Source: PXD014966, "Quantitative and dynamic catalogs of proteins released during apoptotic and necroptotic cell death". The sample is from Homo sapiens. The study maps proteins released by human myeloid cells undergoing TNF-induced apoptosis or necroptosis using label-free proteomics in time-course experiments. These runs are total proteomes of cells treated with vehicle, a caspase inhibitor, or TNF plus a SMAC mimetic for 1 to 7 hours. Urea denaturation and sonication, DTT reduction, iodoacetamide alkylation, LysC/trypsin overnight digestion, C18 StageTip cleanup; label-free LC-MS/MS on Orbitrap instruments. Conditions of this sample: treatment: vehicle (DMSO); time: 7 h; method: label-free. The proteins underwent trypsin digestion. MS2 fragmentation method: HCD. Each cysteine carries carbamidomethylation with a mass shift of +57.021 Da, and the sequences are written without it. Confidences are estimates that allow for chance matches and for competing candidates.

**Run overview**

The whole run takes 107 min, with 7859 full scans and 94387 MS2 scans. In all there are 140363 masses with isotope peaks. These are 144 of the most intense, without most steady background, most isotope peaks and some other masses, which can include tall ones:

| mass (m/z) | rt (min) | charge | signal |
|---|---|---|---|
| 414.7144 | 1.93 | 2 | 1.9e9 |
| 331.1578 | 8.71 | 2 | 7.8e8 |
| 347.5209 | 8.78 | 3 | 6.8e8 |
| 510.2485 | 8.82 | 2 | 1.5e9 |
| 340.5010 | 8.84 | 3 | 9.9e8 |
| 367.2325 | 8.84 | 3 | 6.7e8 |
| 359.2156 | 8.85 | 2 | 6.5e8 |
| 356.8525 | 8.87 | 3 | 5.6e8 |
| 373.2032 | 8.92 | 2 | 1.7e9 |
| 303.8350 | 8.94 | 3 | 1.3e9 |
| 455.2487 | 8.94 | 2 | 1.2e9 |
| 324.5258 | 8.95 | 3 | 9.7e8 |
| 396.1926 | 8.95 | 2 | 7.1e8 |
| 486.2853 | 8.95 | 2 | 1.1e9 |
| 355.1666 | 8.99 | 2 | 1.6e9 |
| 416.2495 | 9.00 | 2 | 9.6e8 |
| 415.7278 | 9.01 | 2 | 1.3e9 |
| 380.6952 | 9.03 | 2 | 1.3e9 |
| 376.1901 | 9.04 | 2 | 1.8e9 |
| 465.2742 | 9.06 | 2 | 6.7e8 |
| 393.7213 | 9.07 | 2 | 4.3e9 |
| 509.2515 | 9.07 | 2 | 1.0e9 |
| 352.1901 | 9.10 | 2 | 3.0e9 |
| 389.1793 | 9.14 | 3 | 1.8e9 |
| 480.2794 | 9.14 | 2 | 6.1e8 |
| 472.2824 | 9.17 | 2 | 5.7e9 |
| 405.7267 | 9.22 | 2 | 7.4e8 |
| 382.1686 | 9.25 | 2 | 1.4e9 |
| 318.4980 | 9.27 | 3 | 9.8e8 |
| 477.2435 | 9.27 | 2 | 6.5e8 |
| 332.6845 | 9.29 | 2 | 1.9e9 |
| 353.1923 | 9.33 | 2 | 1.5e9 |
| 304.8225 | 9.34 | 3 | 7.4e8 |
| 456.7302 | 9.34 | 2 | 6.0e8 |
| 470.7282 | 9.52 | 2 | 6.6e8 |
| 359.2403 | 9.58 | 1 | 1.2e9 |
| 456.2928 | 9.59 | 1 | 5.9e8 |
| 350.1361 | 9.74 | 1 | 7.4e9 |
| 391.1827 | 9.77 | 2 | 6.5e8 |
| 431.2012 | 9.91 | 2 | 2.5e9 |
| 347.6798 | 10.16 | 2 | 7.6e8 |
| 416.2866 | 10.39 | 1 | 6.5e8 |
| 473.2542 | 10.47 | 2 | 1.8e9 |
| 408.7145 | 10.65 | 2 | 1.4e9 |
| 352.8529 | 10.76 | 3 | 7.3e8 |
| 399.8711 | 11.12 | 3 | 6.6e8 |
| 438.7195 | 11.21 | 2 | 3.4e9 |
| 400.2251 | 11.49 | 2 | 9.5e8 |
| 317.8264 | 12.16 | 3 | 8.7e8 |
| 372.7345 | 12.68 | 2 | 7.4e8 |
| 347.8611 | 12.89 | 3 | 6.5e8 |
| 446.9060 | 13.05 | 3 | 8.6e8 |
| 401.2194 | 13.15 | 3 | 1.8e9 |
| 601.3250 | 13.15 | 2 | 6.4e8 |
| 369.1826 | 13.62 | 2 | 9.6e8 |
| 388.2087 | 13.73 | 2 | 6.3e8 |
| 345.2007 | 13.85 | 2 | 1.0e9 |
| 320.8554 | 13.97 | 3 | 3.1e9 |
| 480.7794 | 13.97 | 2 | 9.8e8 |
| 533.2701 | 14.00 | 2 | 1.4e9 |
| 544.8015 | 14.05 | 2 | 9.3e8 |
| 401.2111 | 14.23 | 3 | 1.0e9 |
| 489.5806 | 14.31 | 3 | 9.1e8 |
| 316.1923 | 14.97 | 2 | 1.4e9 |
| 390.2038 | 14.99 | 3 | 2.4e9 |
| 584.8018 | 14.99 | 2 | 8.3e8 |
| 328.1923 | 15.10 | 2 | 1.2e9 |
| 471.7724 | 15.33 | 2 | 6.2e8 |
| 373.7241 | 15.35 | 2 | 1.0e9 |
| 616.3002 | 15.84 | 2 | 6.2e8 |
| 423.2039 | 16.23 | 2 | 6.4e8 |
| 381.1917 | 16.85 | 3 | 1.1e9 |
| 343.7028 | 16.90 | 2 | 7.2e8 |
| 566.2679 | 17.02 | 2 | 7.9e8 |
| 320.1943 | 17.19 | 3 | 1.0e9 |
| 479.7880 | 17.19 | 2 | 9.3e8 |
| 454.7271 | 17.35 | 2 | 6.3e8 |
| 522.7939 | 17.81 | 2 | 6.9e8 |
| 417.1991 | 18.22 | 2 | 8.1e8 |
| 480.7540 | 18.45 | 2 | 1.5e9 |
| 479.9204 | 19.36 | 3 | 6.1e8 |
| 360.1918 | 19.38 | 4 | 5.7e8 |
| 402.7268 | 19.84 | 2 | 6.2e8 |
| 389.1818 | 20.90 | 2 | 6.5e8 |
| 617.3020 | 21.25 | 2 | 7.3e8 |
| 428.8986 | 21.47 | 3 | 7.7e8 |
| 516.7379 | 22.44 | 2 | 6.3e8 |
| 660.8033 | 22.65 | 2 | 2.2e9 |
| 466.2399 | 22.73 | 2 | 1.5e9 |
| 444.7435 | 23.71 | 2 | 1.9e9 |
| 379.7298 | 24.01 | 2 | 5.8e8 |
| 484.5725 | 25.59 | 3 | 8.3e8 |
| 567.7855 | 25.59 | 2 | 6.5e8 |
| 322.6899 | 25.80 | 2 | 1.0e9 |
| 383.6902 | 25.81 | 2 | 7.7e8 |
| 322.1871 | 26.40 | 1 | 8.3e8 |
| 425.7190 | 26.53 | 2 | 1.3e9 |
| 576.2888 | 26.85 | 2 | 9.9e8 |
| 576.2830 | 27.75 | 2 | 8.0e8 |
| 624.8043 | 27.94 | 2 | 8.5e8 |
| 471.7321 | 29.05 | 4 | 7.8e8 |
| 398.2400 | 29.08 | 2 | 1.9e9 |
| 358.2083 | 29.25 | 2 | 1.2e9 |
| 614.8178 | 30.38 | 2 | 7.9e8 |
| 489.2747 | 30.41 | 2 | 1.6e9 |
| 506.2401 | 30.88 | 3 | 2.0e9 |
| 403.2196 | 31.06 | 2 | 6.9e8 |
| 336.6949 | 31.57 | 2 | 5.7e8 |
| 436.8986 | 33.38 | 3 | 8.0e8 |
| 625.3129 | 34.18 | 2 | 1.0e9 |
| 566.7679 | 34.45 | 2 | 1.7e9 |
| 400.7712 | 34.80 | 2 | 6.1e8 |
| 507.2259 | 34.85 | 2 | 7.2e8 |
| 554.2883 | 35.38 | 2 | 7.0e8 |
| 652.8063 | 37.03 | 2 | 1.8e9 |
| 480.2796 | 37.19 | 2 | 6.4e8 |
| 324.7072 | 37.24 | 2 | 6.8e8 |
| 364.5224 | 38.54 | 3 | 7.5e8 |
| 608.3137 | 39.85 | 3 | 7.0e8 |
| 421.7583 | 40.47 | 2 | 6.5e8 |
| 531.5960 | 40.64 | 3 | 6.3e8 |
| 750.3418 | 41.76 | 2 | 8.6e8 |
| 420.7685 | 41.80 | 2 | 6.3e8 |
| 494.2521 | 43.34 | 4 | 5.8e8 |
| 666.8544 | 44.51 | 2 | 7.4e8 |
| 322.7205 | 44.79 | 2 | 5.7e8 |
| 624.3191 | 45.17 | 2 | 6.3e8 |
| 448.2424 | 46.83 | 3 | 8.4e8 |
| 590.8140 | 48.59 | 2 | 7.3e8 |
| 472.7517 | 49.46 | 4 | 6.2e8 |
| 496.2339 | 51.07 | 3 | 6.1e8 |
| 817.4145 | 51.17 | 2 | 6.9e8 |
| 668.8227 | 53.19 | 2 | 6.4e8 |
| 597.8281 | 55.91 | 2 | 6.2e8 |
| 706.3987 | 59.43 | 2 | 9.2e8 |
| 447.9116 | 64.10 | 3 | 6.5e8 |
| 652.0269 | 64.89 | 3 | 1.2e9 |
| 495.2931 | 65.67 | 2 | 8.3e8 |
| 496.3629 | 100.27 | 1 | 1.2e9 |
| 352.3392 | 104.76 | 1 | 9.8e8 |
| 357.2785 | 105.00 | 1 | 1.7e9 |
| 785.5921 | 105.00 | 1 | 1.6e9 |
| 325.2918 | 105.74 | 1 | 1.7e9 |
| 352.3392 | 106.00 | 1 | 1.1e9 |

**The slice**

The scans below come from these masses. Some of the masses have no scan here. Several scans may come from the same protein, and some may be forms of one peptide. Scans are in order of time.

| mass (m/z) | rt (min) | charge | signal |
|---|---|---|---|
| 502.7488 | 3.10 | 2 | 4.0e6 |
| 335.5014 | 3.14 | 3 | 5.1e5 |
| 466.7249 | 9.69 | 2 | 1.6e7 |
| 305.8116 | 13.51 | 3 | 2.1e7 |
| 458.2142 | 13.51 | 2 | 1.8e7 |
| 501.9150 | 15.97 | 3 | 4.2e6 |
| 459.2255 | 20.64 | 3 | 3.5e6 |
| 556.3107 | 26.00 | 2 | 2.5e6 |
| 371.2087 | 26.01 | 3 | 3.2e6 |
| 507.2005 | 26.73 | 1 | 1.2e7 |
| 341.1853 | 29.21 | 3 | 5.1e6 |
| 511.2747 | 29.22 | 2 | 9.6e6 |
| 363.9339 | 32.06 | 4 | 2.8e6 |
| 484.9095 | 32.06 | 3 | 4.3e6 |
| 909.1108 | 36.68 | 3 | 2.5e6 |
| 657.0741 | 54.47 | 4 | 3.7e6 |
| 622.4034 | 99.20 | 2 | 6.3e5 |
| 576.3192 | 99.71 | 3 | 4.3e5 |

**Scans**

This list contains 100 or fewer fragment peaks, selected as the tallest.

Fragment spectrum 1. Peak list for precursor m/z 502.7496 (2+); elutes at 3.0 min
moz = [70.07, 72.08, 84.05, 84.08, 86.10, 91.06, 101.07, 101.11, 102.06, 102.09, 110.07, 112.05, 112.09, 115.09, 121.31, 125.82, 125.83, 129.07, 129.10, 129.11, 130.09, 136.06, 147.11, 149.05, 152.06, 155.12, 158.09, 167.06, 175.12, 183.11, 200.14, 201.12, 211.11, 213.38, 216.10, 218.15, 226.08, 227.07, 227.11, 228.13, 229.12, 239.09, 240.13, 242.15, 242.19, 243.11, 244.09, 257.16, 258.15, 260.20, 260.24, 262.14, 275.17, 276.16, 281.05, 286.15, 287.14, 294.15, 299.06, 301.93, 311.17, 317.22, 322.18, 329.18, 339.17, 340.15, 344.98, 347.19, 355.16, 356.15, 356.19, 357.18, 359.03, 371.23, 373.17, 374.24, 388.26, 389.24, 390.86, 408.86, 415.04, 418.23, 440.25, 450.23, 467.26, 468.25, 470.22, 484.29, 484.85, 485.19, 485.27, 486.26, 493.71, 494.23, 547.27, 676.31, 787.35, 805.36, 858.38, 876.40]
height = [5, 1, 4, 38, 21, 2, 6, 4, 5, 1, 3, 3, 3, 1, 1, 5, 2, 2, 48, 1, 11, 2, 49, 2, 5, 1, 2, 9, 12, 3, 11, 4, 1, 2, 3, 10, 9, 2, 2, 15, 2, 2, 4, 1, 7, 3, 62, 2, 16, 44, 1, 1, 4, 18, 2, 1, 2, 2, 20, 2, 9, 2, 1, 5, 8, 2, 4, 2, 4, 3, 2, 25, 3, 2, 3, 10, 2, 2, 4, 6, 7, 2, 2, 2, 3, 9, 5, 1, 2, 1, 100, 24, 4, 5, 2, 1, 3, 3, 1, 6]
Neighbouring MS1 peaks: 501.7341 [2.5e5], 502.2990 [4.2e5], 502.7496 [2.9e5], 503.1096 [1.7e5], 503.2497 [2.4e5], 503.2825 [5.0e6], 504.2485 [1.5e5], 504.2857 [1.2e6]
Call: KAEEEAEAK
Assignment confidence: 99%
Source protein: Probable ATP-dependent RNA helicase DDX23 (DDX23, Q9BUQ8)
Ions assigned:
| m/z | ion |
|---|---|
| 84.05 | Imm-E-H2O |
| 84.08 | Imm-K-NH3 |
| 101.11 | a1 |
| 102.06 | Imm-E |
| 129.10 | y1-H2O |
| 130.09 | y1-NH3 |
| 147.11 | y1 |
| 183.11 | b2-NH3 |
| 200.14 | b2 |
| 201.12 | y2-NH3 |
| 218.15 | y2 |
| 311.17 | b3-H2O |
| 329.18 | b3 |
| 347.19 | y3 |
| 418.23 | y4 |
| 494.23 | parent-NH3++ |
| 547.27 | y5 |
| 676.31 | y6 |
| 787.35 | b7 |
| 805.36 | y7 |
| 858.38 | b8 |
| 876.40 | y8 |

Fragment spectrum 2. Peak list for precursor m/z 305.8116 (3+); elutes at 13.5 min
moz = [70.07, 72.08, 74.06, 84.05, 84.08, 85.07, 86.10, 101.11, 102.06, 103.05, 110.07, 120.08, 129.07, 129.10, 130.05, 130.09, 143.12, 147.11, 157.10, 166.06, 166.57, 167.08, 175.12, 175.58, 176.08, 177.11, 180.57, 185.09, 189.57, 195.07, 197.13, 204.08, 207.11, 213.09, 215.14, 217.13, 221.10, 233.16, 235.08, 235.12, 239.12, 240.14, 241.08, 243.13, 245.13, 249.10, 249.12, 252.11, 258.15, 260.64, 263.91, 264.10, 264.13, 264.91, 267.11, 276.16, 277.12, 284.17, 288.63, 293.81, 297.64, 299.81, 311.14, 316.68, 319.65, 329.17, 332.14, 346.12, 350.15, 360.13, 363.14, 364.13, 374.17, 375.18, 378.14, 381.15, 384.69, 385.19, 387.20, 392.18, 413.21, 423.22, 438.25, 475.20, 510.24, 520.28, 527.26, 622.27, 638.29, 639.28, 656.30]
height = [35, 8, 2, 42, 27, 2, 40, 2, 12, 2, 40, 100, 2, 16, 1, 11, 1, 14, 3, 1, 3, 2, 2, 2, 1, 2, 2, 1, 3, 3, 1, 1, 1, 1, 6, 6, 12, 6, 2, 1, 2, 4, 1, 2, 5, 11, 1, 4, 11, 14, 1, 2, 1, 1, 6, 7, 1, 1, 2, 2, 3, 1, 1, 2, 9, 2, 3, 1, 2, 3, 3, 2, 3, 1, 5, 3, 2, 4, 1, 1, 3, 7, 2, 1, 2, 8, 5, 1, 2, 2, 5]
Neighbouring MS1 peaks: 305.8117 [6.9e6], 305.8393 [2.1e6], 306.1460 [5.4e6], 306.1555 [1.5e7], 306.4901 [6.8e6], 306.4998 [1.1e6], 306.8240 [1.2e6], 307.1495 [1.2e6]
Call: EEHPFEK
Assignment confidence: 99%
Source protein: Gamma-aminobutyric acid receptor-associated protein (GABARAP, O95166)
Ions assigned:
| m/z | ion |
|---|---|
| 70.07 | Imm-P |
| 74.06 | y1++ |
| 84.05 | Imm-E-H2O |
| 84.08 | Imm-K-NH3 |
| 101.11 | Imm-K |
| 102.06 | a1 |
| 110.07 | Imm-H |
| 120.08 | Imm-F |
| 129.10 | y1-H2O |
| 130.09 | y1-NH3 |
| 147.11 | y1 |
| 189.57 | b3-H2O++ |
| 217.13 | internal PF-CO |
| 235.12 | internal HP |
| 239.12 | internal EH-CO |
| 241.08 | b2-H2O |
| 245.13 | internal PF |
| 249.10 | internal EH-H2O |
| 249.12 | internal FE-CO |
| 258.15 | y2-H2O |
| 260.64 | y4++ |
| 267.11 | internal EH |
| 276.16 | y2 |
| 277.12 | internal FE |
| 299.81 | parent-H2O+++ |
| 329.17 | y5++ |
| 374.17 | internal PFE |
| 378.14 | b3-H2O |
| 384.69 | y6-H2O++ |
| 423.22 | y3 |
| 475.20 | b4-H2O |
| 520.28 | y4 |
| 622.27 | b5-H2O |

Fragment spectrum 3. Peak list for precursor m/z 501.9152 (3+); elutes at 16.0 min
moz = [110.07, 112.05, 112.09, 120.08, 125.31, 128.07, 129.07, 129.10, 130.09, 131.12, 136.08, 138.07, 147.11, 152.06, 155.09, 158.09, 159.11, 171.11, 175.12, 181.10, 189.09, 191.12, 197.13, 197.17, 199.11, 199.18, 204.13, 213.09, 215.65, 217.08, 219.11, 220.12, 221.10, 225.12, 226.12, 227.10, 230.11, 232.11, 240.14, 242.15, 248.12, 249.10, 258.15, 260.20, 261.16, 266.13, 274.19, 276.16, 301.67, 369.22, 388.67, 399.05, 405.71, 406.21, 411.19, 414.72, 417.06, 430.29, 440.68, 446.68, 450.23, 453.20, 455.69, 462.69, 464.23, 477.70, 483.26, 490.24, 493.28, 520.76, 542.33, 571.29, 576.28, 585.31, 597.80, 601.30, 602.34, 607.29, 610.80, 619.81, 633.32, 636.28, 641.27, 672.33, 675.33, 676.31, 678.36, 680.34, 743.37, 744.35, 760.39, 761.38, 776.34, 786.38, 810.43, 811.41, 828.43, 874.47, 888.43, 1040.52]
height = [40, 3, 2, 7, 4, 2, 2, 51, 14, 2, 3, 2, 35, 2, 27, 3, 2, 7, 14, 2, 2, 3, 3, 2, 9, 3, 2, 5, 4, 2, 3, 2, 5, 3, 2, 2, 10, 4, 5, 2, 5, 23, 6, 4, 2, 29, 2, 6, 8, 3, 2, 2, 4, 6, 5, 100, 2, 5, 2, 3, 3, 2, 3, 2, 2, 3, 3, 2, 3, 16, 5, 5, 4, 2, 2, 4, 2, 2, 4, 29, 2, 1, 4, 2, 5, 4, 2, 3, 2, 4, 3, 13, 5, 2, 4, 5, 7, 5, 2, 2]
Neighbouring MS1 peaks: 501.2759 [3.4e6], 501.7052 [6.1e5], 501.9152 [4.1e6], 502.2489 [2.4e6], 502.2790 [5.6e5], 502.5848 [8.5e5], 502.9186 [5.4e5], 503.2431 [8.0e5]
Call: HQPTPDPEGDRVR
Assignment confidence: 99%
Source protein: Phosphatidylinositol 4,5-bisphosphate 3-kinase catalytic subunit gamma isoform (PIK3CG, P48736)
Ions assigned:
| m/z | ion |
|---|---|
| 110.07 | Imm-H |
| 112.09 | Imm-R-NH3 |
| 158.09 | y1-NH3 |
| 171.11 | internal PT-CO |
| 175.12 | y1 |
| 181.10 | internal PT-H2O |
| 199.11 | internal PT |
| 213.09 | internal PD |
| 215.65 | y3++ |
| 227.10 | internal PE |
| 248.12 | b2-H2O |
| 249.10 | b2-NH3 |
| 266.13 | b2 |
| 274.19 | y2 |
| 301.67 | y5++ |
| 405.71 | y7-H2O++ |
| 406.21 | y7-NH3++ |
| 411.19 | internal PTPD |
| 414.72 | y7++ |
| 430.29 | y3 |
| 464.23 | b4 |
| 520.76 | y9++ |
| 571.29 | y10++ |
| 585.31 | y5-NH3 |
| 602.34 | y5 |
| 610.80 | y11-H2O++ |
| 619.81 | y11++ |
| 675.33 | y12-NH3++ |
| 676.31 | b6 |
| 810.43 | y7-H2O |
| 811.41 | y7-NH3 |
| 828.43 | y7 |
| 1040.52 | y9 |

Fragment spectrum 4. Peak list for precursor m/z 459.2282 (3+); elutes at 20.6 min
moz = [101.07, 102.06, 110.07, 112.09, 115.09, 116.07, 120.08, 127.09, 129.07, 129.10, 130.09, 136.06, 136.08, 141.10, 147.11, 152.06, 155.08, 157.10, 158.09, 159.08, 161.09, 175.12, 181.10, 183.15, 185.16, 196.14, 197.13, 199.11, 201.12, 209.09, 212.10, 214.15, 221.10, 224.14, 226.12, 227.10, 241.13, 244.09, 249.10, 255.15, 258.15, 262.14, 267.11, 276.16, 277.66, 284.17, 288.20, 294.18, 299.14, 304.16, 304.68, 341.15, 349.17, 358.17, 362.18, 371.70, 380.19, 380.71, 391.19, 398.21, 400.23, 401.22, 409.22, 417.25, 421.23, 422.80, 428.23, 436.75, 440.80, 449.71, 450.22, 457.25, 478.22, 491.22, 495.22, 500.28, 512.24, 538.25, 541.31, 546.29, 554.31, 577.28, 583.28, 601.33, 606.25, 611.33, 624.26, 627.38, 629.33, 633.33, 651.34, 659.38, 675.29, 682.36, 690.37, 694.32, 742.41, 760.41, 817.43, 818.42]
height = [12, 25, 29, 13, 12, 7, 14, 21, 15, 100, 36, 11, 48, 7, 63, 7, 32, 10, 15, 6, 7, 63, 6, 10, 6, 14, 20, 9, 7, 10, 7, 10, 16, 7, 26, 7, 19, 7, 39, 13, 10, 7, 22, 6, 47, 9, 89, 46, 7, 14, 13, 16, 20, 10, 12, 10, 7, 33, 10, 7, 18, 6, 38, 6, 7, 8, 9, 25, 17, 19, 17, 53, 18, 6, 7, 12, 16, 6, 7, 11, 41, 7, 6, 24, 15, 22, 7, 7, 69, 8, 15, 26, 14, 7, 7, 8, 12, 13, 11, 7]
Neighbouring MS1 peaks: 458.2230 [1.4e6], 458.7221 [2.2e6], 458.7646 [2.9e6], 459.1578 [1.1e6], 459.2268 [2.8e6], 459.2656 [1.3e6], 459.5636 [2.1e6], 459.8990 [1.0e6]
Call: GPAPQDQAGPGGAPR
Assignment confidence: 99%
Source protein: Putative lipid scramblase CLPTM1 (CLPTM1, O96005)
Ions assigned:
| m/z | ion |
|---|---|
| 101.07 | Imm-Q |
| 112.09 | Imm-R-NH3 |
| 127.09 | a2 |
| 155.08 | b2 |
| 158.09 | y1-NH3 |
| 175.12 | y1 |
| 212.10 | internal GPG |
| 226.12 | b3 |
| 255.15 | y2-NH3 |
| 277.66 | y6++ |
| 341.15 | internal PQD |
| 380.19 | internal PGGAP |
| 400.23 | y4 |
| 457.25 | y5 |
| 554.31 | y6 |
| 611.33 | y7 |
| 682.36 | y8 |
| 694.32 | b7 |

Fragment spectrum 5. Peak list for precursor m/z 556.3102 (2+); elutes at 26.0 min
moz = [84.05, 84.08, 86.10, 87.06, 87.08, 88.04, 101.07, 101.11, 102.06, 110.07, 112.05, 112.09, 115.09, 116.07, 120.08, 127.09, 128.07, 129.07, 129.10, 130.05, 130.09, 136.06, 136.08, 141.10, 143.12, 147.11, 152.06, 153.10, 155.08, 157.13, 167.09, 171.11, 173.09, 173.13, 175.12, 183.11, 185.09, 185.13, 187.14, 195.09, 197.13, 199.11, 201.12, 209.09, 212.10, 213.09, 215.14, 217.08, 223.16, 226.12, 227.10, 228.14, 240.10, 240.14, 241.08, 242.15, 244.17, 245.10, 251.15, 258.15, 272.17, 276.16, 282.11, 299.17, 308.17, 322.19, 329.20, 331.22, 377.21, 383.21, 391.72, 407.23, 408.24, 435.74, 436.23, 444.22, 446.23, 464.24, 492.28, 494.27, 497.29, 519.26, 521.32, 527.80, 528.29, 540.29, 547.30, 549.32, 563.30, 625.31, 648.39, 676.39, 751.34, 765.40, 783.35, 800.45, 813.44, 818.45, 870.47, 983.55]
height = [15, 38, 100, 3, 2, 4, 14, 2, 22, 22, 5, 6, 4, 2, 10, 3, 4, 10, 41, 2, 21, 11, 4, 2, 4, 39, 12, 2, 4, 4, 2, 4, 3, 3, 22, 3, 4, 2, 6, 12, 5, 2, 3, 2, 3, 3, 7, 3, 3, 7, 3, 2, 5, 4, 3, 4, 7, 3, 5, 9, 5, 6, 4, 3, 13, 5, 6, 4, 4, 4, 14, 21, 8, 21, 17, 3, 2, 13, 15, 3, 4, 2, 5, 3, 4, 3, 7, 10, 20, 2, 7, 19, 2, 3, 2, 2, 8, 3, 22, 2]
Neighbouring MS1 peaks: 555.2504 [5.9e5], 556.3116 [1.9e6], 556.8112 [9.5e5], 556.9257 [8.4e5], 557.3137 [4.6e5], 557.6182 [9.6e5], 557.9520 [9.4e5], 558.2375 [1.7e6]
Call: GAIGHIVSTEK
Assignment confidence: 99%
Source protein: WD repeat- and FYVE domain-containing protein 4 (WDFY4, Q6ZS81)
Ions assigned:
| m/z | ion |
|---|---|
| 84.05 | Imm-E-H2O |
| 84.08 | Imm-K-NH3 |
| 86.10 | Imm-L/I |
| 101.07 | a2 |
| 101.11 | Imm-K |
| 102.06 | Imm-E |
| 110.07 | Imm-H |
| 129.07 | b2 |
| 129.10 | y1-H2O |
| 130.09 | y1-NH3 |
| 143.12 | internal IG-CO |
| 147.11 | y1 |
| 157.13 | internal AI-CO |
| 167.09 | internal GH-CO |
| 171.11 | internal IG |
| 185.13 | internal AI |
| 195.09 | internal GH |
| 223.16 | internal HI-CO |
| 242.15 | b3 |
| 251.15 | internal HI |
| 258.15 | y2-H2O |
| 276.16 | y2 |
| 299.17 | b4 |
| 308.17 | internal IGH |
| 377.21 | y3 |
| 407.23 | y7++ |
| 408.24 | a5 |
| 435.74 | y8++ |
| 436.23 | b5 |
| 446.23 | y4-H2O |
| 464.24 | y4 |
| 492.28 | y9++ |
| 521.32 | a6 |
| 527.80 | y10++ |
| 549.32 | b6 |
| 563.30 | y5 |
| 648.39 | b7 |
| 676.39 | y6 |
| 813.44 | y7 |
| 818.45 | b9-H2O |
| 870.47 | y8 |
| 983.55 | y9 |

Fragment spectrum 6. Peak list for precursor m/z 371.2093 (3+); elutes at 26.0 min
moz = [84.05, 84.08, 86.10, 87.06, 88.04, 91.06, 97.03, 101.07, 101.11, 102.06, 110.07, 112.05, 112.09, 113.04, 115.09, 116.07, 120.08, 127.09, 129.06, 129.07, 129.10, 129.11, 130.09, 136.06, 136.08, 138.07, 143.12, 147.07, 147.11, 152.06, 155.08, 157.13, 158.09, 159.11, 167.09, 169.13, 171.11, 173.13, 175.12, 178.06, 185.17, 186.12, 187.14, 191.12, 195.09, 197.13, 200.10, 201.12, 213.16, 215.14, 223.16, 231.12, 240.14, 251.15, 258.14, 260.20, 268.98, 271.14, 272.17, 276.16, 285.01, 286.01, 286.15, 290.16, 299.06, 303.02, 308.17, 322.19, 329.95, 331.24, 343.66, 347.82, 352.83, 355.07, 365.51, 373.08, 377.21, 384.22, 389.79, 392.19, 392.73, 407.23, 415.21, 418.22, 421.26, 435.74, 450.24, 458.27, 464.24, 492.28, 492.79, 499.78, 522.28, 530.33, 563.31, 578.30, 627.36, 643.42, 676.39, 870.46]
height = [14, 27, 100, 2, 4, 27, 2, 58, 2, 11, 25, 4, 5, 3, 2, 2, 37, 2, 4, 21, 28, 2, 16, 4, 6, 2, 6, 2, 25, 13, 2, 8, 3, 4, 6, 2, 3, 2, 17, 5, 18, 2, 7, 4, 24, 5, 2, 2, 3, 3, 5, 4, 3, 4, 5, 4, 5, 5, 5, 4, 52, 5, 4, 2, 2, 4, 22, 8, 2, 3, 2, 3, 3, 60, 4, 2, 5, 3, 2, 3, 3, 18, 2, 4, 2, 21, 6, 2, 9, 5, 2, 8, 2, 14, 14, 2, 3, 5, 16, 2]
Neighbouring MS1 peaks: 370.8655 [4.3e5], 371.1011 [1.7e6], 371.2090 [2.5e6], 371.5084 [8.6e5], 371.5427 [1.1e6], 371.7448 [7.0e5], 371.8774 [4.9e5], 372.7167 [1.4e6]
The same neutral mass as scan 5, at another charge and at about the same time. Shared peaks include that scan's y2, y3, y4, y5, y6, y7++, y8++ and y9++.
Call: GAIGHIVSTEK
Assignment confidence: 99%
Source protein: WD repeat- and FYVE domain-containing protein 4 (WDFY4, Q6ZS81)
Ions assigned:
| m/z | ion |
|---|---|
| 84.05 | Imm-E-H2O |
| 84.08 | Imm-K-NH3 |
| 86.10 | Imm-L/I |
| 101.07 | a2 |
| 101.11 | Imm-K |
| 102.06 | Imm-E |
| 110.07 | Imm-H |
| 129.07 | b2 |
| 129.10 | y1-H2O |
| 130.09 | y1-NH3 |
| 147.11 | y1 |
| 258.14 | y2-H2O |
| 276.16 | y2 |
| 308.17 | internal IGH |
| 377.21 | y3 |
| 407.23 | y7++ |
| 418.22 | b5-H2O |
| 421.26 | internal IGHI |
| 435.74 | y8++ |
| 464.24 | y4 |
| 492.28 | y9++ |
| 563.31 | y5 |
| 676.39 | y6 |

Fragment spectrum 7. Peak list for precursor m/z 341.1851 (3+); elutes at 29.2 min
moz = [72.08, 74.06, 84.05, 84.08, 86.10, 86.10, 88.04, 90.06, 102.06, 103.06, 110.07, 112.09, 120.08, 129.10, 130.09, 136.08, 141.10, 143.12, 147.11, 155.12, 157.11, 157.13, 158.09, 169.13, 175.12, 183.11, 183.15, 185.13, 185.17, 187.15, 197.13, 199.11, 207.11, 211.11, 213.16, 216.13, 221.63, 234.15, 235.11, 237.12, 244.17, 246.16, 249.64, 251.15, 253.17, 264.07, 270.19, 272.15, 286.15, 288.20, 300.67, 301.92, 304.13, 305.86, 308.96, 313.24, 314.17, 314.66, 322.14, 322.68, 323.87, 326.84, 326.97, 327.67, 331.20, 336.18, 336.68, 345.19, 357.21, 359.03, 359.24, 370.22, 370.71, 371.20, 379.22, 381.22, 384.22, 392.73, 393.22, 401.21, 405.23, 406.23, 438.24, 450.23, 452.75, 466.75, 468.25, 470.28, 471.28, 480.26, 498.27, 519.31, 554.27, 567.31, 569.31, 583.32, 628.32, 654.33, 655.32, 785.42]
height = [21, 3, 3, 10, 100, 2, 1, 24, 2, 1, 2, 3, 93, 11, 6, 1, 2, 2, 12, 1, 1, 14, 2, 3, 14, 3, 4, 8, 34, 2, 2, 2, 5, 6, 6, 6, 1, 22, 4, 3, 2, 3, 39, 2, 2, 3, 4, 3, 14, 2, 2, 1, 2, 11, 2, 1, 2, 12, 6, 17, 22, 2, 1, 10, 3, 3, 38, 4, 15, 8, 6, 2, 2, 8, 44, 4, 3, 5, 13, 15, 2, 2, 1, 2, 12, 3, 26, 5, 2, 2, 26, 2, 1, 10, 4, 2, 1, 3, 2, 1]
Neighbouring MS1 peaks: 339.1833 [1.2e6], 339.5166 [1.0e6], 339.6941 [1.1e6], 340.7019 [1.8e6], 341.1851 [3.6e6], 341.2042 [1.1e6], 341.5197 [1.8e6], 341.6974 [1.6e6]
Call: RREETIFA
Assignment confidence: 99%
Source protein: Probable ATP-dependent RNA helicase DDX23 (DDX23, Q9BUQ8)
Ions assigned:
| m/z | ion |
|---|---|
| 74.06 | Imm-T |
| 84.05 | Imm-E-H2O |
| 86.10 | Imm-L/I |
| 90.06 | y1 |
| 102.06 | Imm-E |
| 112.09 | Imm-R-NH3 |
| 120.08 | Imm-F |
| 157.11 | b2++ |
| 221.63 | b3++ |
| 237.12 | y2 |
| 286.15 | b4++ |
| 327.67 | b5-H2O++ |
| 336.68 | b5++ |
| 384.22 | b6-H2O++ |
| 393.22 | b6++ |
| 466.75 | b7++ |
| 554.27 | b4-NH3 |
| 654.33 | b5-H2O |
| 655.32 | b5-NH3 |
| 785.42 | b6 |

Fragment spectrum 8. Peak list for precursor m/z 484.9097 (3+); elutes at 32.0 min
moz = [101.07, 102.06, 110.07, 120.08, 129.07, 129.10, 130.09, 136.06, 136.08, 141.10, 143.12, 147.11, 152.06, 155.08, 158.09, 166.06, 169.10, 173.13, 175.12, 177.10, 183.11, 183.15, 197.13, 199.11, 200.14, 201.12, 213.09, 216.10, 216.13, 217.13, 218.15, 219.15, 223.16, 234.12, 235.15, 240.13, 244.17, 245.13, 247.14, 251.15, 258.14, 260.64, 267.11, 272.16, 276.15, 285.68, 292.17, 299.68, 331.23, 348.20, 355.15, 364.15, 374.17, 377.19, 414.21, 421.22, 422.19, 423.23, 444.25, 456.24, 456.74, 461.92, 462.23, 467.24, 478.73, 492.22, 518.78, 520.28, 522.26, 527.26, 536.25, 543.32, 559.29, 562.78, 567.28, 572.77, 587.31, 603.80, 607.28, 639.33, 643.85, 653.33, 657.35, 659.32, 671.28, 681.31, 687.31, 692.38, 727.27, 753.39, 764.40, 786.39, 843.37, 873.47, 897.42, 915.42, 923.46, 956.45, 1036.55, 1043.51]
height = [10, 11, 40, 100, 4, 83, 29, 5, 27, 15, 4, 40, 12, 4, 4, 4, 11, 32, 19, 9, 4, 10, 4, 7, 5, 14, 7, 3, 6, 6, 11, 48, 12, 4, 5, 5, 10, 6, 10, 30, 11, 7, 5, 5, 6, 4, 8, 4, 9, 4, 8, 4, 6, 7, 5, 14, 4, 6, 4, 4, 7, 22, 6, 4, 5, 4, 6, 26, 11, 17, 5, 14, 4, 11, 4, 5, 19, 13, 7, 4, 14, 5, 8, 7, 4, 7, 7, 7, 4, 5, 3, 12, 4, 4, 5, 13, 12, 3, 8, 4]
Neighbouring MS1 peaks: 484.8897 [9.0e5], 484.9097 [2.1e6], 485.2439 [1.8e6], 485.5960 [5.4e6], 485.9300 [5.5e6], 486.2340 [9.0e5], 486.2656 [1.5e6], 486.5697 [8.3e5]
Relative to scan 2, this peptide measures about 537.29 Da heavier. The peaks in common include that scan's y1, y2, y3, y4 and y4++.
Call: FVYKEEHPFEK
Assignment confidence: 99%
Source protein: Gamma-aminobutyric acid receptor-associated protein (GABARAP, O95166)
Ions assigned:
| m/z | ion |
|---|---|
| 102.06 | Imm-E |
| 110.07 | Imm-H |
| 120.08 | Imm-F |
| 129.10 | y1-H2O |
| 130.09 | y1-NH3 |
| 136.08 | Imm-Y |
| 147.11 | y1 |
| 219.15 | a2 |
| 247.14 | b2 |
| 258.14 | y2-H2O |
| 260.64 | y4++ |
| 276.15 | y2 |
| 374.17 | internal PFE |
| 423.23 | y3 |
| 520.28 | y4 |
| 522.26 | y8++ |
| 603.80 | y9++ |
| 639.33 | y5-H2O |
| 653.33 | y10++ |
| 897.42 | y7-H2O |
| 915.42 | y7 |
| 1043.51 | y8 |
Likely interfering peptide: APLHLHENPDLAK (3+, m/z 485.60): b2 169.10, y2 218.15, y3 331.23, y5 543.32, y8 923.46, y9 1036.55

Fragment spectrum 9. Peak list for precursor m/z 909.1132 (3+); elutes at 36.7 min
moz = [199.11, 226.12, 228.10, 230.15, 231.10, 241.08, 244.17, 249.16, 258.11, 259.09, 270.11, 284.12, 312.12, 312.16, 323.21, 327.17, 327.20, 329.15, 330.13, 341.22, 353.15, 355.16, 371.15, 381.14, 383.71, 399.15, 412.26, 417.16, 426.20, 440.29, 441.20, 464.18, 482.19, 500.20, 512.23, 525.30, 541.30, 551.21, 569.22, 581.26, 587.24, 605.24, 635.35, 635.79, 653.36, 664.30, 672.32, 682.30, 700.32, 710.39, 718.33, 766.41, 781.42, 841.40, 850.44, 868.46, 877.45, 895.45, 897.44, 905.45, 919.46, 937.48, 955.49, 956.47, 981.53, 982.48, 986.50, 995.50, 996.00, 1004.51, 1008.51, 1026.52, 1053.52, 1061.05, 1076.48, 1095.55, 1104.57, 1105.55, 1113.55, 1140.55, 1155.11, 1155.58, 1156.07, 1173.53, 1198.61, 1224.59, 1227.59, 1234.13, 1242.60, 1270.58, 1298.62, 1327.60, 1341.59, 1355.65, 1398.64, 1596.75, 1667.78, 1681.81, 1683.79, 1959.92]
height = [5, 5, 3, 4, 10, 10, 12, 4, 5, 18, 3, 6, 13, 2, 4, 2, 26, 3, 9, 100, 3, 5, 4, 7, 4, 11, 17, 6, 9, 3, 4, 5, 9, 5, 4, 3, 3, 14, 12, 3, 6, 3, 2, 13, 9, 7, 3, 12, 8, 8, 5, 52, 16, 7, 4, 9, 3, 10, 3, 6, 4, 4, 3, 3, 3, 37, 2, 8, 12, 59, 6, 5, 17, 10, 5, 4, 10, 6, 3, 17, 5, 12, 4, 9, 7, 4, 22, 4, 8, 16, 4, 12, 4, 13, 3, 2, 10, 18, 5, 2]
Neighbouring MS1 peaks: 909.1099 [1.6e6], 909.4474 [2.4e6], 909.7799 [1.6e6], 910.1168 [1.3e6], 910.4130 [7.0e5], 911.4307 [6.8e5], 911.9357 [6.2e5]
Call: EEASTSLPTKPTQGASSASEPQEAPPK
Assignment confidence: 99%
Source protein: Putative lipid scramblase CLPTM1 (CLPTM1, O96005)
Ions assigned:
| m/z | ion |
|---|---|
| 199.11 | internal PT |
| 226.12 | internal PQ |
| 230.15 | internal TK |
| 231.10 | a2 |
| 241.08 | b2-H2O |
| 244.17 | y2 |
| 258.11 | internal QE |
| 259.09 | b2 |
| 312.12 | b3-H2O |
| 323.21 | y3-H2O |
| 327.17 | internal PTQ |
| 327.20 | internal PTK |
| 329.15 | internal QEA |
| 330.13 | b3 |
| 341.22 | y3 |
| 355.16 | internal EPQ |
| 383.71 | y7++ |
| 399.15 | b4-H2O |
| 412.26 | y4 |
| 417.16 | b4 |
| 426.20 | internal PQEA |
| 440.29 | internal LPTK |
| 500.20 | b5-H2O |
| 525.30 | internal PTKPT |
| 541.30 | y5 |
| 587.24 | b6-H2O |
| 605.24 | b6 |
| 653.36 | internal PTKPTQ |
| 700.32 | b7-H2O |
| 718.33 | b7 |
| 766.41 | y7 |
| 841.40 | y17++ |
| 877.45 | y8-H2O |
| 895.45 | y8 |
| 905.45 | y18++ |
| 982.48 | y9 |
| 995.50 | y20-H2O++ |
| 996.00 | y20-NH3++ |
| 1004.51 | y20++ |
| 1026.52 | b10-H2O |
| 1053.52 | y10 |
| 1061.05 | y21++ |
| 1095.55 | y22-H2O++ |
| 1104.57 | y22++ |
| 1140.55 | y11 |
| 1198.61 | y24++ |
| 1227.59 | y12 |
| 1234.13 | y25++ |
| 1298.62 | y13 |
| 1355.65 | y14 |
| 1681.81 | y17 |
| 1959.92 | b20 |

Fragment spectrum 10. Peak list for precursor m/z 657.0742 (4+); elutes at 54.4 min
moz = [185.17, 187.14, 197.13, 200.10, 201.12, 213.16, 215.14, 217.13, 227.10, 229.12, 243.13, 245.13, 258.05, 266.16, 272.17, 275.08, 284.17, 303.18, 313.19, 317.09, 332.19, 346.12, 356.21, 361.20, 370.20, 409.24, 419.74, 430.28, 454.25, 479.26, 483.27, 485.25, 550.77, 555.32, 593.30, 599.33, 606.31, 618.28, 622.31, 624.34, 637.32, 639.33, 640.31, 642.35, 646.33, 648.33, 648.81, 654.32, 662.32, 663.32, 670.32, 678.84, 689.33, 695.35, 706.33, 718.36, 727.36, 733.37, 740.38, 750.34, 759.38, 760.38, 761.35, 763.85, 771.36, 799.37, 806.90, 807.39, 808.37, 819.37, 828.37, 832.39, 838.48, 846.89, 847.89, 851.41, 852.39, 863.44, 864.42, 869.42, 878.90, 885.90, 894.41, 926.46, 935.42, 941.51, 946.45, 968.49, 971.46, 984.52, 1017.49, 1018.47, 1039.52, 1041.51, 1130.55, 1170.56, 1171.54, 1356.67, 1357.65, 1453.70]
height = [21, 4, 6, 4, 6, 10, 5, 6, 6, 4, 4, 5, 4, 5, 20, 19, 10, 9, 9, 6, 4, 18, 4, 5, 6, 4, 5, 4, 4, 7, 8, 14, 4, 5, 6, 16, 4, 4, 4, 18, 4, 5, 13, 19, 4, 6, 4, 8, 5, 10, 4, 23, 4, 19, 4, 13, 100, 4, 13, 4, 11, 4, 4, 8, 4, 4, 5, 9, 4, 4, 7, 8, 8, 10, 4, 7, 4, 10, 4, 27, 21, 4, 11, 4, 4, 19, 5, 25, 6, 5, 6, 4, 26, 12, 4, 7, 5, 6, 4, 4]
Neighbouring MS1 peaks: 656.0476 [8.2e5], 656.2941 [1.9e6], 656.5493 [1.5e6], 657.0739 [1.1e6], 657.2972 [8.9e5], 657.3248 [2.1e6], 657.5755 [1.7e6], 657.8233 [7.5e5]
Call: QAILESPVSSCPPELANHPDAQHK
Assignment confidence: 99%
Source protein: Probable ATP-dependent RNA helicase DDX23 (DDX23, Q9BUQ8)
Ions assigned:
| m/z | ion |
|---|---|
| 200.10 | b2 |
| 284.17 | y2 |
| 313.19 | b3 |
| 409.24 | b4-NH3 |
| 483.27 | y4 |
| 485.25 | y13+++ |
| 555.32 | b5 |
| 624.34 | b6-H2O |
| 642.35 | b6 |
| 662.32 | internal PELANH |
| 670.32 | y12-NH3++ |
| 678.84 | y12++ |
| 695.35 | y6 |
| 718.36 | y13-H2O++ |
| 727.36 | y13++ |
| 807.39 | y14++ |
| 838.48 | b8 |
| 885.90 | y16-NH3++ |
| 894.41 | y16++ |
| 935.42 | y17-NH3++ |
| 946.45 | y8 |
| 1017.49 | y9 |
| 1130.55 | y10 |
| 1356.67 | y12 |
| 1453.70 | y13 |

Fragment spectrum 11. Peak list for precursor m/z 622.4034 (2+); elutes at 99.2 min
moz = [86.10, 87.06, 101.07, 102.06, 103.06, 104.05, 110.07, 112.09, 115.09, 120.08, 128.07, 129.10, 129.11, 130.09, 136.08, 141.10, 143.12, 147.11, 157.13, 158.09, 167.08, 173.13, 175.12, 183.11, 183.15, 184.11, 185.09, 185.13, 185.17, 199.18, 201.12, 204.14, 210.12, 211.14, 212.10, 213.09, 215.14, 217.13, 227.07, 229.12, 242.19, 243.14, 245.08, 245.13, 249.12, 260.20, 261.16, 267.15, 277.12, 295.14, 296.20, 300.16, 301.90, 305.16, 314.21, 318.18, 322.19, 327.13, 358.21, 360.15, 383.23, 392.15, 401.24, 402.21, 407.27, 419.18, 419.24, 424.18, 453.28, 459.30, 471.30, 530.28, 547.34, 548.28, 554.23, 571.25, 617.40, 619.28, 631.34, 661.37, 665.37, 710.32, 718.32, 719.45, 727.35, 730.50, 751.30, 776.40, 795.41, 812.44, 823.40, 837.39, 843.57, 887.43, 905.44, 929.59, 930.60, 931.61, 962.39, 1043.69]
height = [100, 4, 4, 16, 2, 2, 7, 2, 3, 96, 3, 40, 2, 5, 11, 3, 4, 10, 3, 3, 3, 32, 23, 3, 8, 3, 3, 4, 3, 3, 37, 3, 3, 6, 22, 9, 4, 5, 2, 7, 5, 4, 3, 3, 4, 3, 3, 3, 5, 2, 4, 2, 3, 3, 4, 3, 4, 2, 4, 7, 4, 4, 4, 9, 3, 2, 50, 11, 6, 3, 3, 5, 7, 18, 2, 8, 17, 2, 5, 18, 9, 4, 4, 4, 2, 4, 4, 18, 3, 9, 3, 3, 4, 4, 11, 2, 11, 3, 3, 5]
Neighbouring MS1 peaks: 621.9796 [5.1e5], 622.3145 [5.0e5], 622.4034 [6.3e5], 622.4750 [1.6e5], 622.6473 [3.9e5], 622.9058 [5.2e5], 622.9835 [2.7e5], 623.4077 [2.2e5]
Call: SLLSLLPLFLK
Assignment confidence: 99%
Source protein: WD repeat- and FYVE domain-containing protein 4 (WDFY4, Q6ZS81)
Ions assigned:
| m/z | ion |
|---|---|
| 86.10 | Imm-L/I |
| 120.08 | Imm-F |
| 129.10 | y1-H2O |
| 130.09 | y1-NH3 |
| 147.11 | y1 |
| 173.13 | a2 |
| 183.11 | b2-H2O |
| 183.15 | internal LP-CO |
| 201.12 | b2 |
| 211.14 | internal LP |
| 260.20 | y2 |
| 261.16 | internal LF |
| 296.20 | b3-H2O |
| 314.21 | b3 |
| 358.21 | internal PLF |
| 383.23 | b4-H2O |
| 401.24 | b4 |
| 407.27 | y3 |
| 471.30 | internal LPLF |
| 617.40 | y5 |
| 843.57 | y7 |
| 930.60 | y8 |
| 1043.69 | y9 |
Likely interfering peptide: KIPNPDFFEDLEPFR (3+, m/z 621.98): y1 175.12, b2 242.19, y2 322.19, y3 419.24, b4 453.28, y4 548.28, y5 661.37, b6 665.37, y6 776.40, b7 812.44, y7 905.44

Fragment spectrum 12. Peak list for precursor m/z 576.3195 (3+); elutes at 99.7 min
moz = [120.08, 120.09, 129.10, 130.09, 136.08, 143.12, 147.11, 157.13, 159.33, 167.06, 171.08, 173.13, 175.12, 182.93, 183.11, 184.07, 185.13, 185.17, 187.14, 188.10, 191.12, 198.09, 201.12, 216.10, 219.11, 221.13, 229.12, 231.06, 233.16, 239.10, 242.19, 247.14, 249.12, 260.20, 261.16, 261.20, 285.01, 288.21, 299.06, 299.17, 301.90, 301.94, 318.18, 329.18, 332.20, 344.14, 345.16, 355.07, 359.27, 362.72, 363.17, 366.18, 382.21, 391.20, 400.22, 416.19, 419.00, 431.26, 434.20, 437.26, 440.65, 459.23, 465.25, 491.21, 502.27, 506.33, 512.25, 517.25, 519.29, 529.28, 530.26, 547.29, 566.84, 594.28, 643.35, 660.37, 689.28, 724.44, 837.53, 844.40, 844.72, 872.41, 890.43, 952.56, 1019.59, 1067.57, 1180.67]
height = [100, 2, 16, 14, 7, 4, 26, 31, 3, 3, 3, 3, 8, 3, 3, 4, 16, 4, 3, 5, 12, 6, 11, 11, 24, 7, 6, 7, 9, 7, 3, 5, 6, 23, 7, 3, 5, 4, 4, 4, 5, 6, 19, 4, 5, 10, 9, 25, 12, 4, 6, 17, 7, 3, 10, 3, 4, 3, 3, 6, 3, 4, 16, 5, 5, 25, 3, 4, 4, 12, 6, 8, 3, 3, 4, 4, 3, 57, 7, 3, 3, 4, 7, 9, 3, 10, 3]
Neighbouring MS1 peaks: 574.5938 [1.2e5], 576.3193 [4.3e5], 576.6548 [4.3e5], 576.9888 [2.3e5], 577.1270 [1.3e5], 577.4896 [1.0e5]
Call: ALNTFIDDLFAFVIK
Assignment confidence: 99%
Source protein: Putative lipid scramblase CLPTM1 (CLPTM1, O96005)
Ions assigned:
| m/z | ion |
|---|---|
| 120.08 | Imm-F |
| 129.10 | y1-H2O |
| 130.09 | y1-NH3 |
| 147.11 | y1 |
| 157.13 | a2 |
| 185.13 | b2 |
| 188.10 | internal NT-CO |
| 191.12 | internal FA-CO |
| 198.09 | internal NT-H2O |
| 201.12 | internal ID-CO |
| 216.10 | internal NT |
| 219.11 | internal FA |
| 221.13 | internal TF-CO |
| 229.12 | internal ID |
| 231.06 | internal DD |
| 233.16 | internal FI-CO |
| 242.19 | y2-H2O |
| 247.14 | internal FV |
| 249.12 | internal TF |
| 260.20 | y2 |
| 261.16 | internal FI |
| 299.17 | b3 |
| 318.18 | internal AFV |
| 329.18 | internal LNT |
| 332.20 | internal LFA |
| 344.14 | internal IDD |
| 345.16 | internal NTF-H2O |
| 359.27 | y3 |
| 362.72 | y6++ |
| 363.17 | internal NTF |
| 366.18 | internal FAF |
| 382.21 | b4-H2O |
| 400.22 | b4 |
| 431.26 | internal AFVI |
| 465.25 | internal FAFV |
| 491.21 | internal FIDD |
| 506.33 | y4 |
| 519.29 | a5 |
| 529.28 | b5-H2O |
| 530.26 | b5-NH3 |
| 547.29 | b5 |
| 643.35 | b6-NH3 |
| 660.37 | b6 |
| 724.44 | y6 |
| 837.53 | y7 |
| 872.41 | b8-H2O |
| 890.43 | b8 |
| 952.56 | y8 |
| 1067.57 | y9 |
| 1180.67 | y10 |

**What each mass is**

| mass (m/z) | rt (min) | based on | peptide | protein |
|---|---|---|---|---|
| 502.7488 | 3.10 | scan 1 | KAEEEAEAK | DDX23 |
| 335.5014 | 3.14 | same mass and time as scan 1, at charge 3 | KAEEEAEAK | DDX23 |
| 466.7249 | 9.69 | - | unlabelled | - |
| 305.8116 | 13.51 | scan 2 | EEHPFEK | GABARAP |
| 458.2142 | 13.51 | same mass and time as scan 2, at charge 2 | EEHPFEK | GABARAP |
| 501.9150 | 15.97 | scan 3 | HQPTPDPEGDRVR | PIK3CG |
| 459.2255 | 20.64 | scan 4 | GPAPQDQAGPGGAPR | CLPTM1 |
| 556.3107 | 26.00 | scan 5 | GAIGHIVSTEK | WDFY4 |
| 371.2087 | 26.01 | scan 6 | GAIGHIVSTEK | WDFY4 |
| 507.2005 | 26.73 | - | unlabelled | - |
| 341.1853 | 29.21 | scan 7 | RREETIFA | DDX23 |
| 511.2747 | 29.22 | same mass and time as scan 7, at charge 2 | RREETIFA | DDX23 |
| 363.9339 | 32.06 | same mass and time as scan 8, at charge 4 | FVYKEEHPFEK | GABARAP |
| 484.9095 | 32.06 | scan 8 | FVYKEEHPFEK | GABARAP |
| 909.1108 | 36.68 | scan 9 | EEASTSLPTKPTQGASSASEPQEAPPK | CLPTM1 |
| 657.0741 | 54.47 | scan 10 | QAILESPVSSCPPELANHPDAQHK | DDX23 |
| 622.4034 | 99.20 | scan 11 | SLLSLLPLFLK | WDFY4 |
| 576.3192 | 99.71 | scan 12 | ALNTFIDDLFAFVIK | CLPTM1 |

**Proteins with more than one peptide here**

- Scans 1, 7 and 10: 3 peptides of Probable ATP-dependent RNA helicase DDX23 (DDX23, Q9BUQ8). These scans cover residues 152-160, 781-804 and 813-820 of its 820 residues.
- Scans 2 and 8: 2 peptides of Gamma-aminobutyric acid receptor-associated protein (GABARAP, O95166). These scans cover residues 3-13 of its 117 residues.
- Scans 4, 9 and 12: 3 peptides of Putative lipid scramblase CLPTM1 (CLPTM1, O96005). These scans cover residues 76-90, 548-562 and 635-661 of its 669 residues.
- Scans 5, 6 and 11: 2 peptides of WD repeat- and FYVE domain-containing protein 4 (WDFY4, Q6ZS81). These scans cover residues 68-78 and 2875-2885 of its 3184 residues.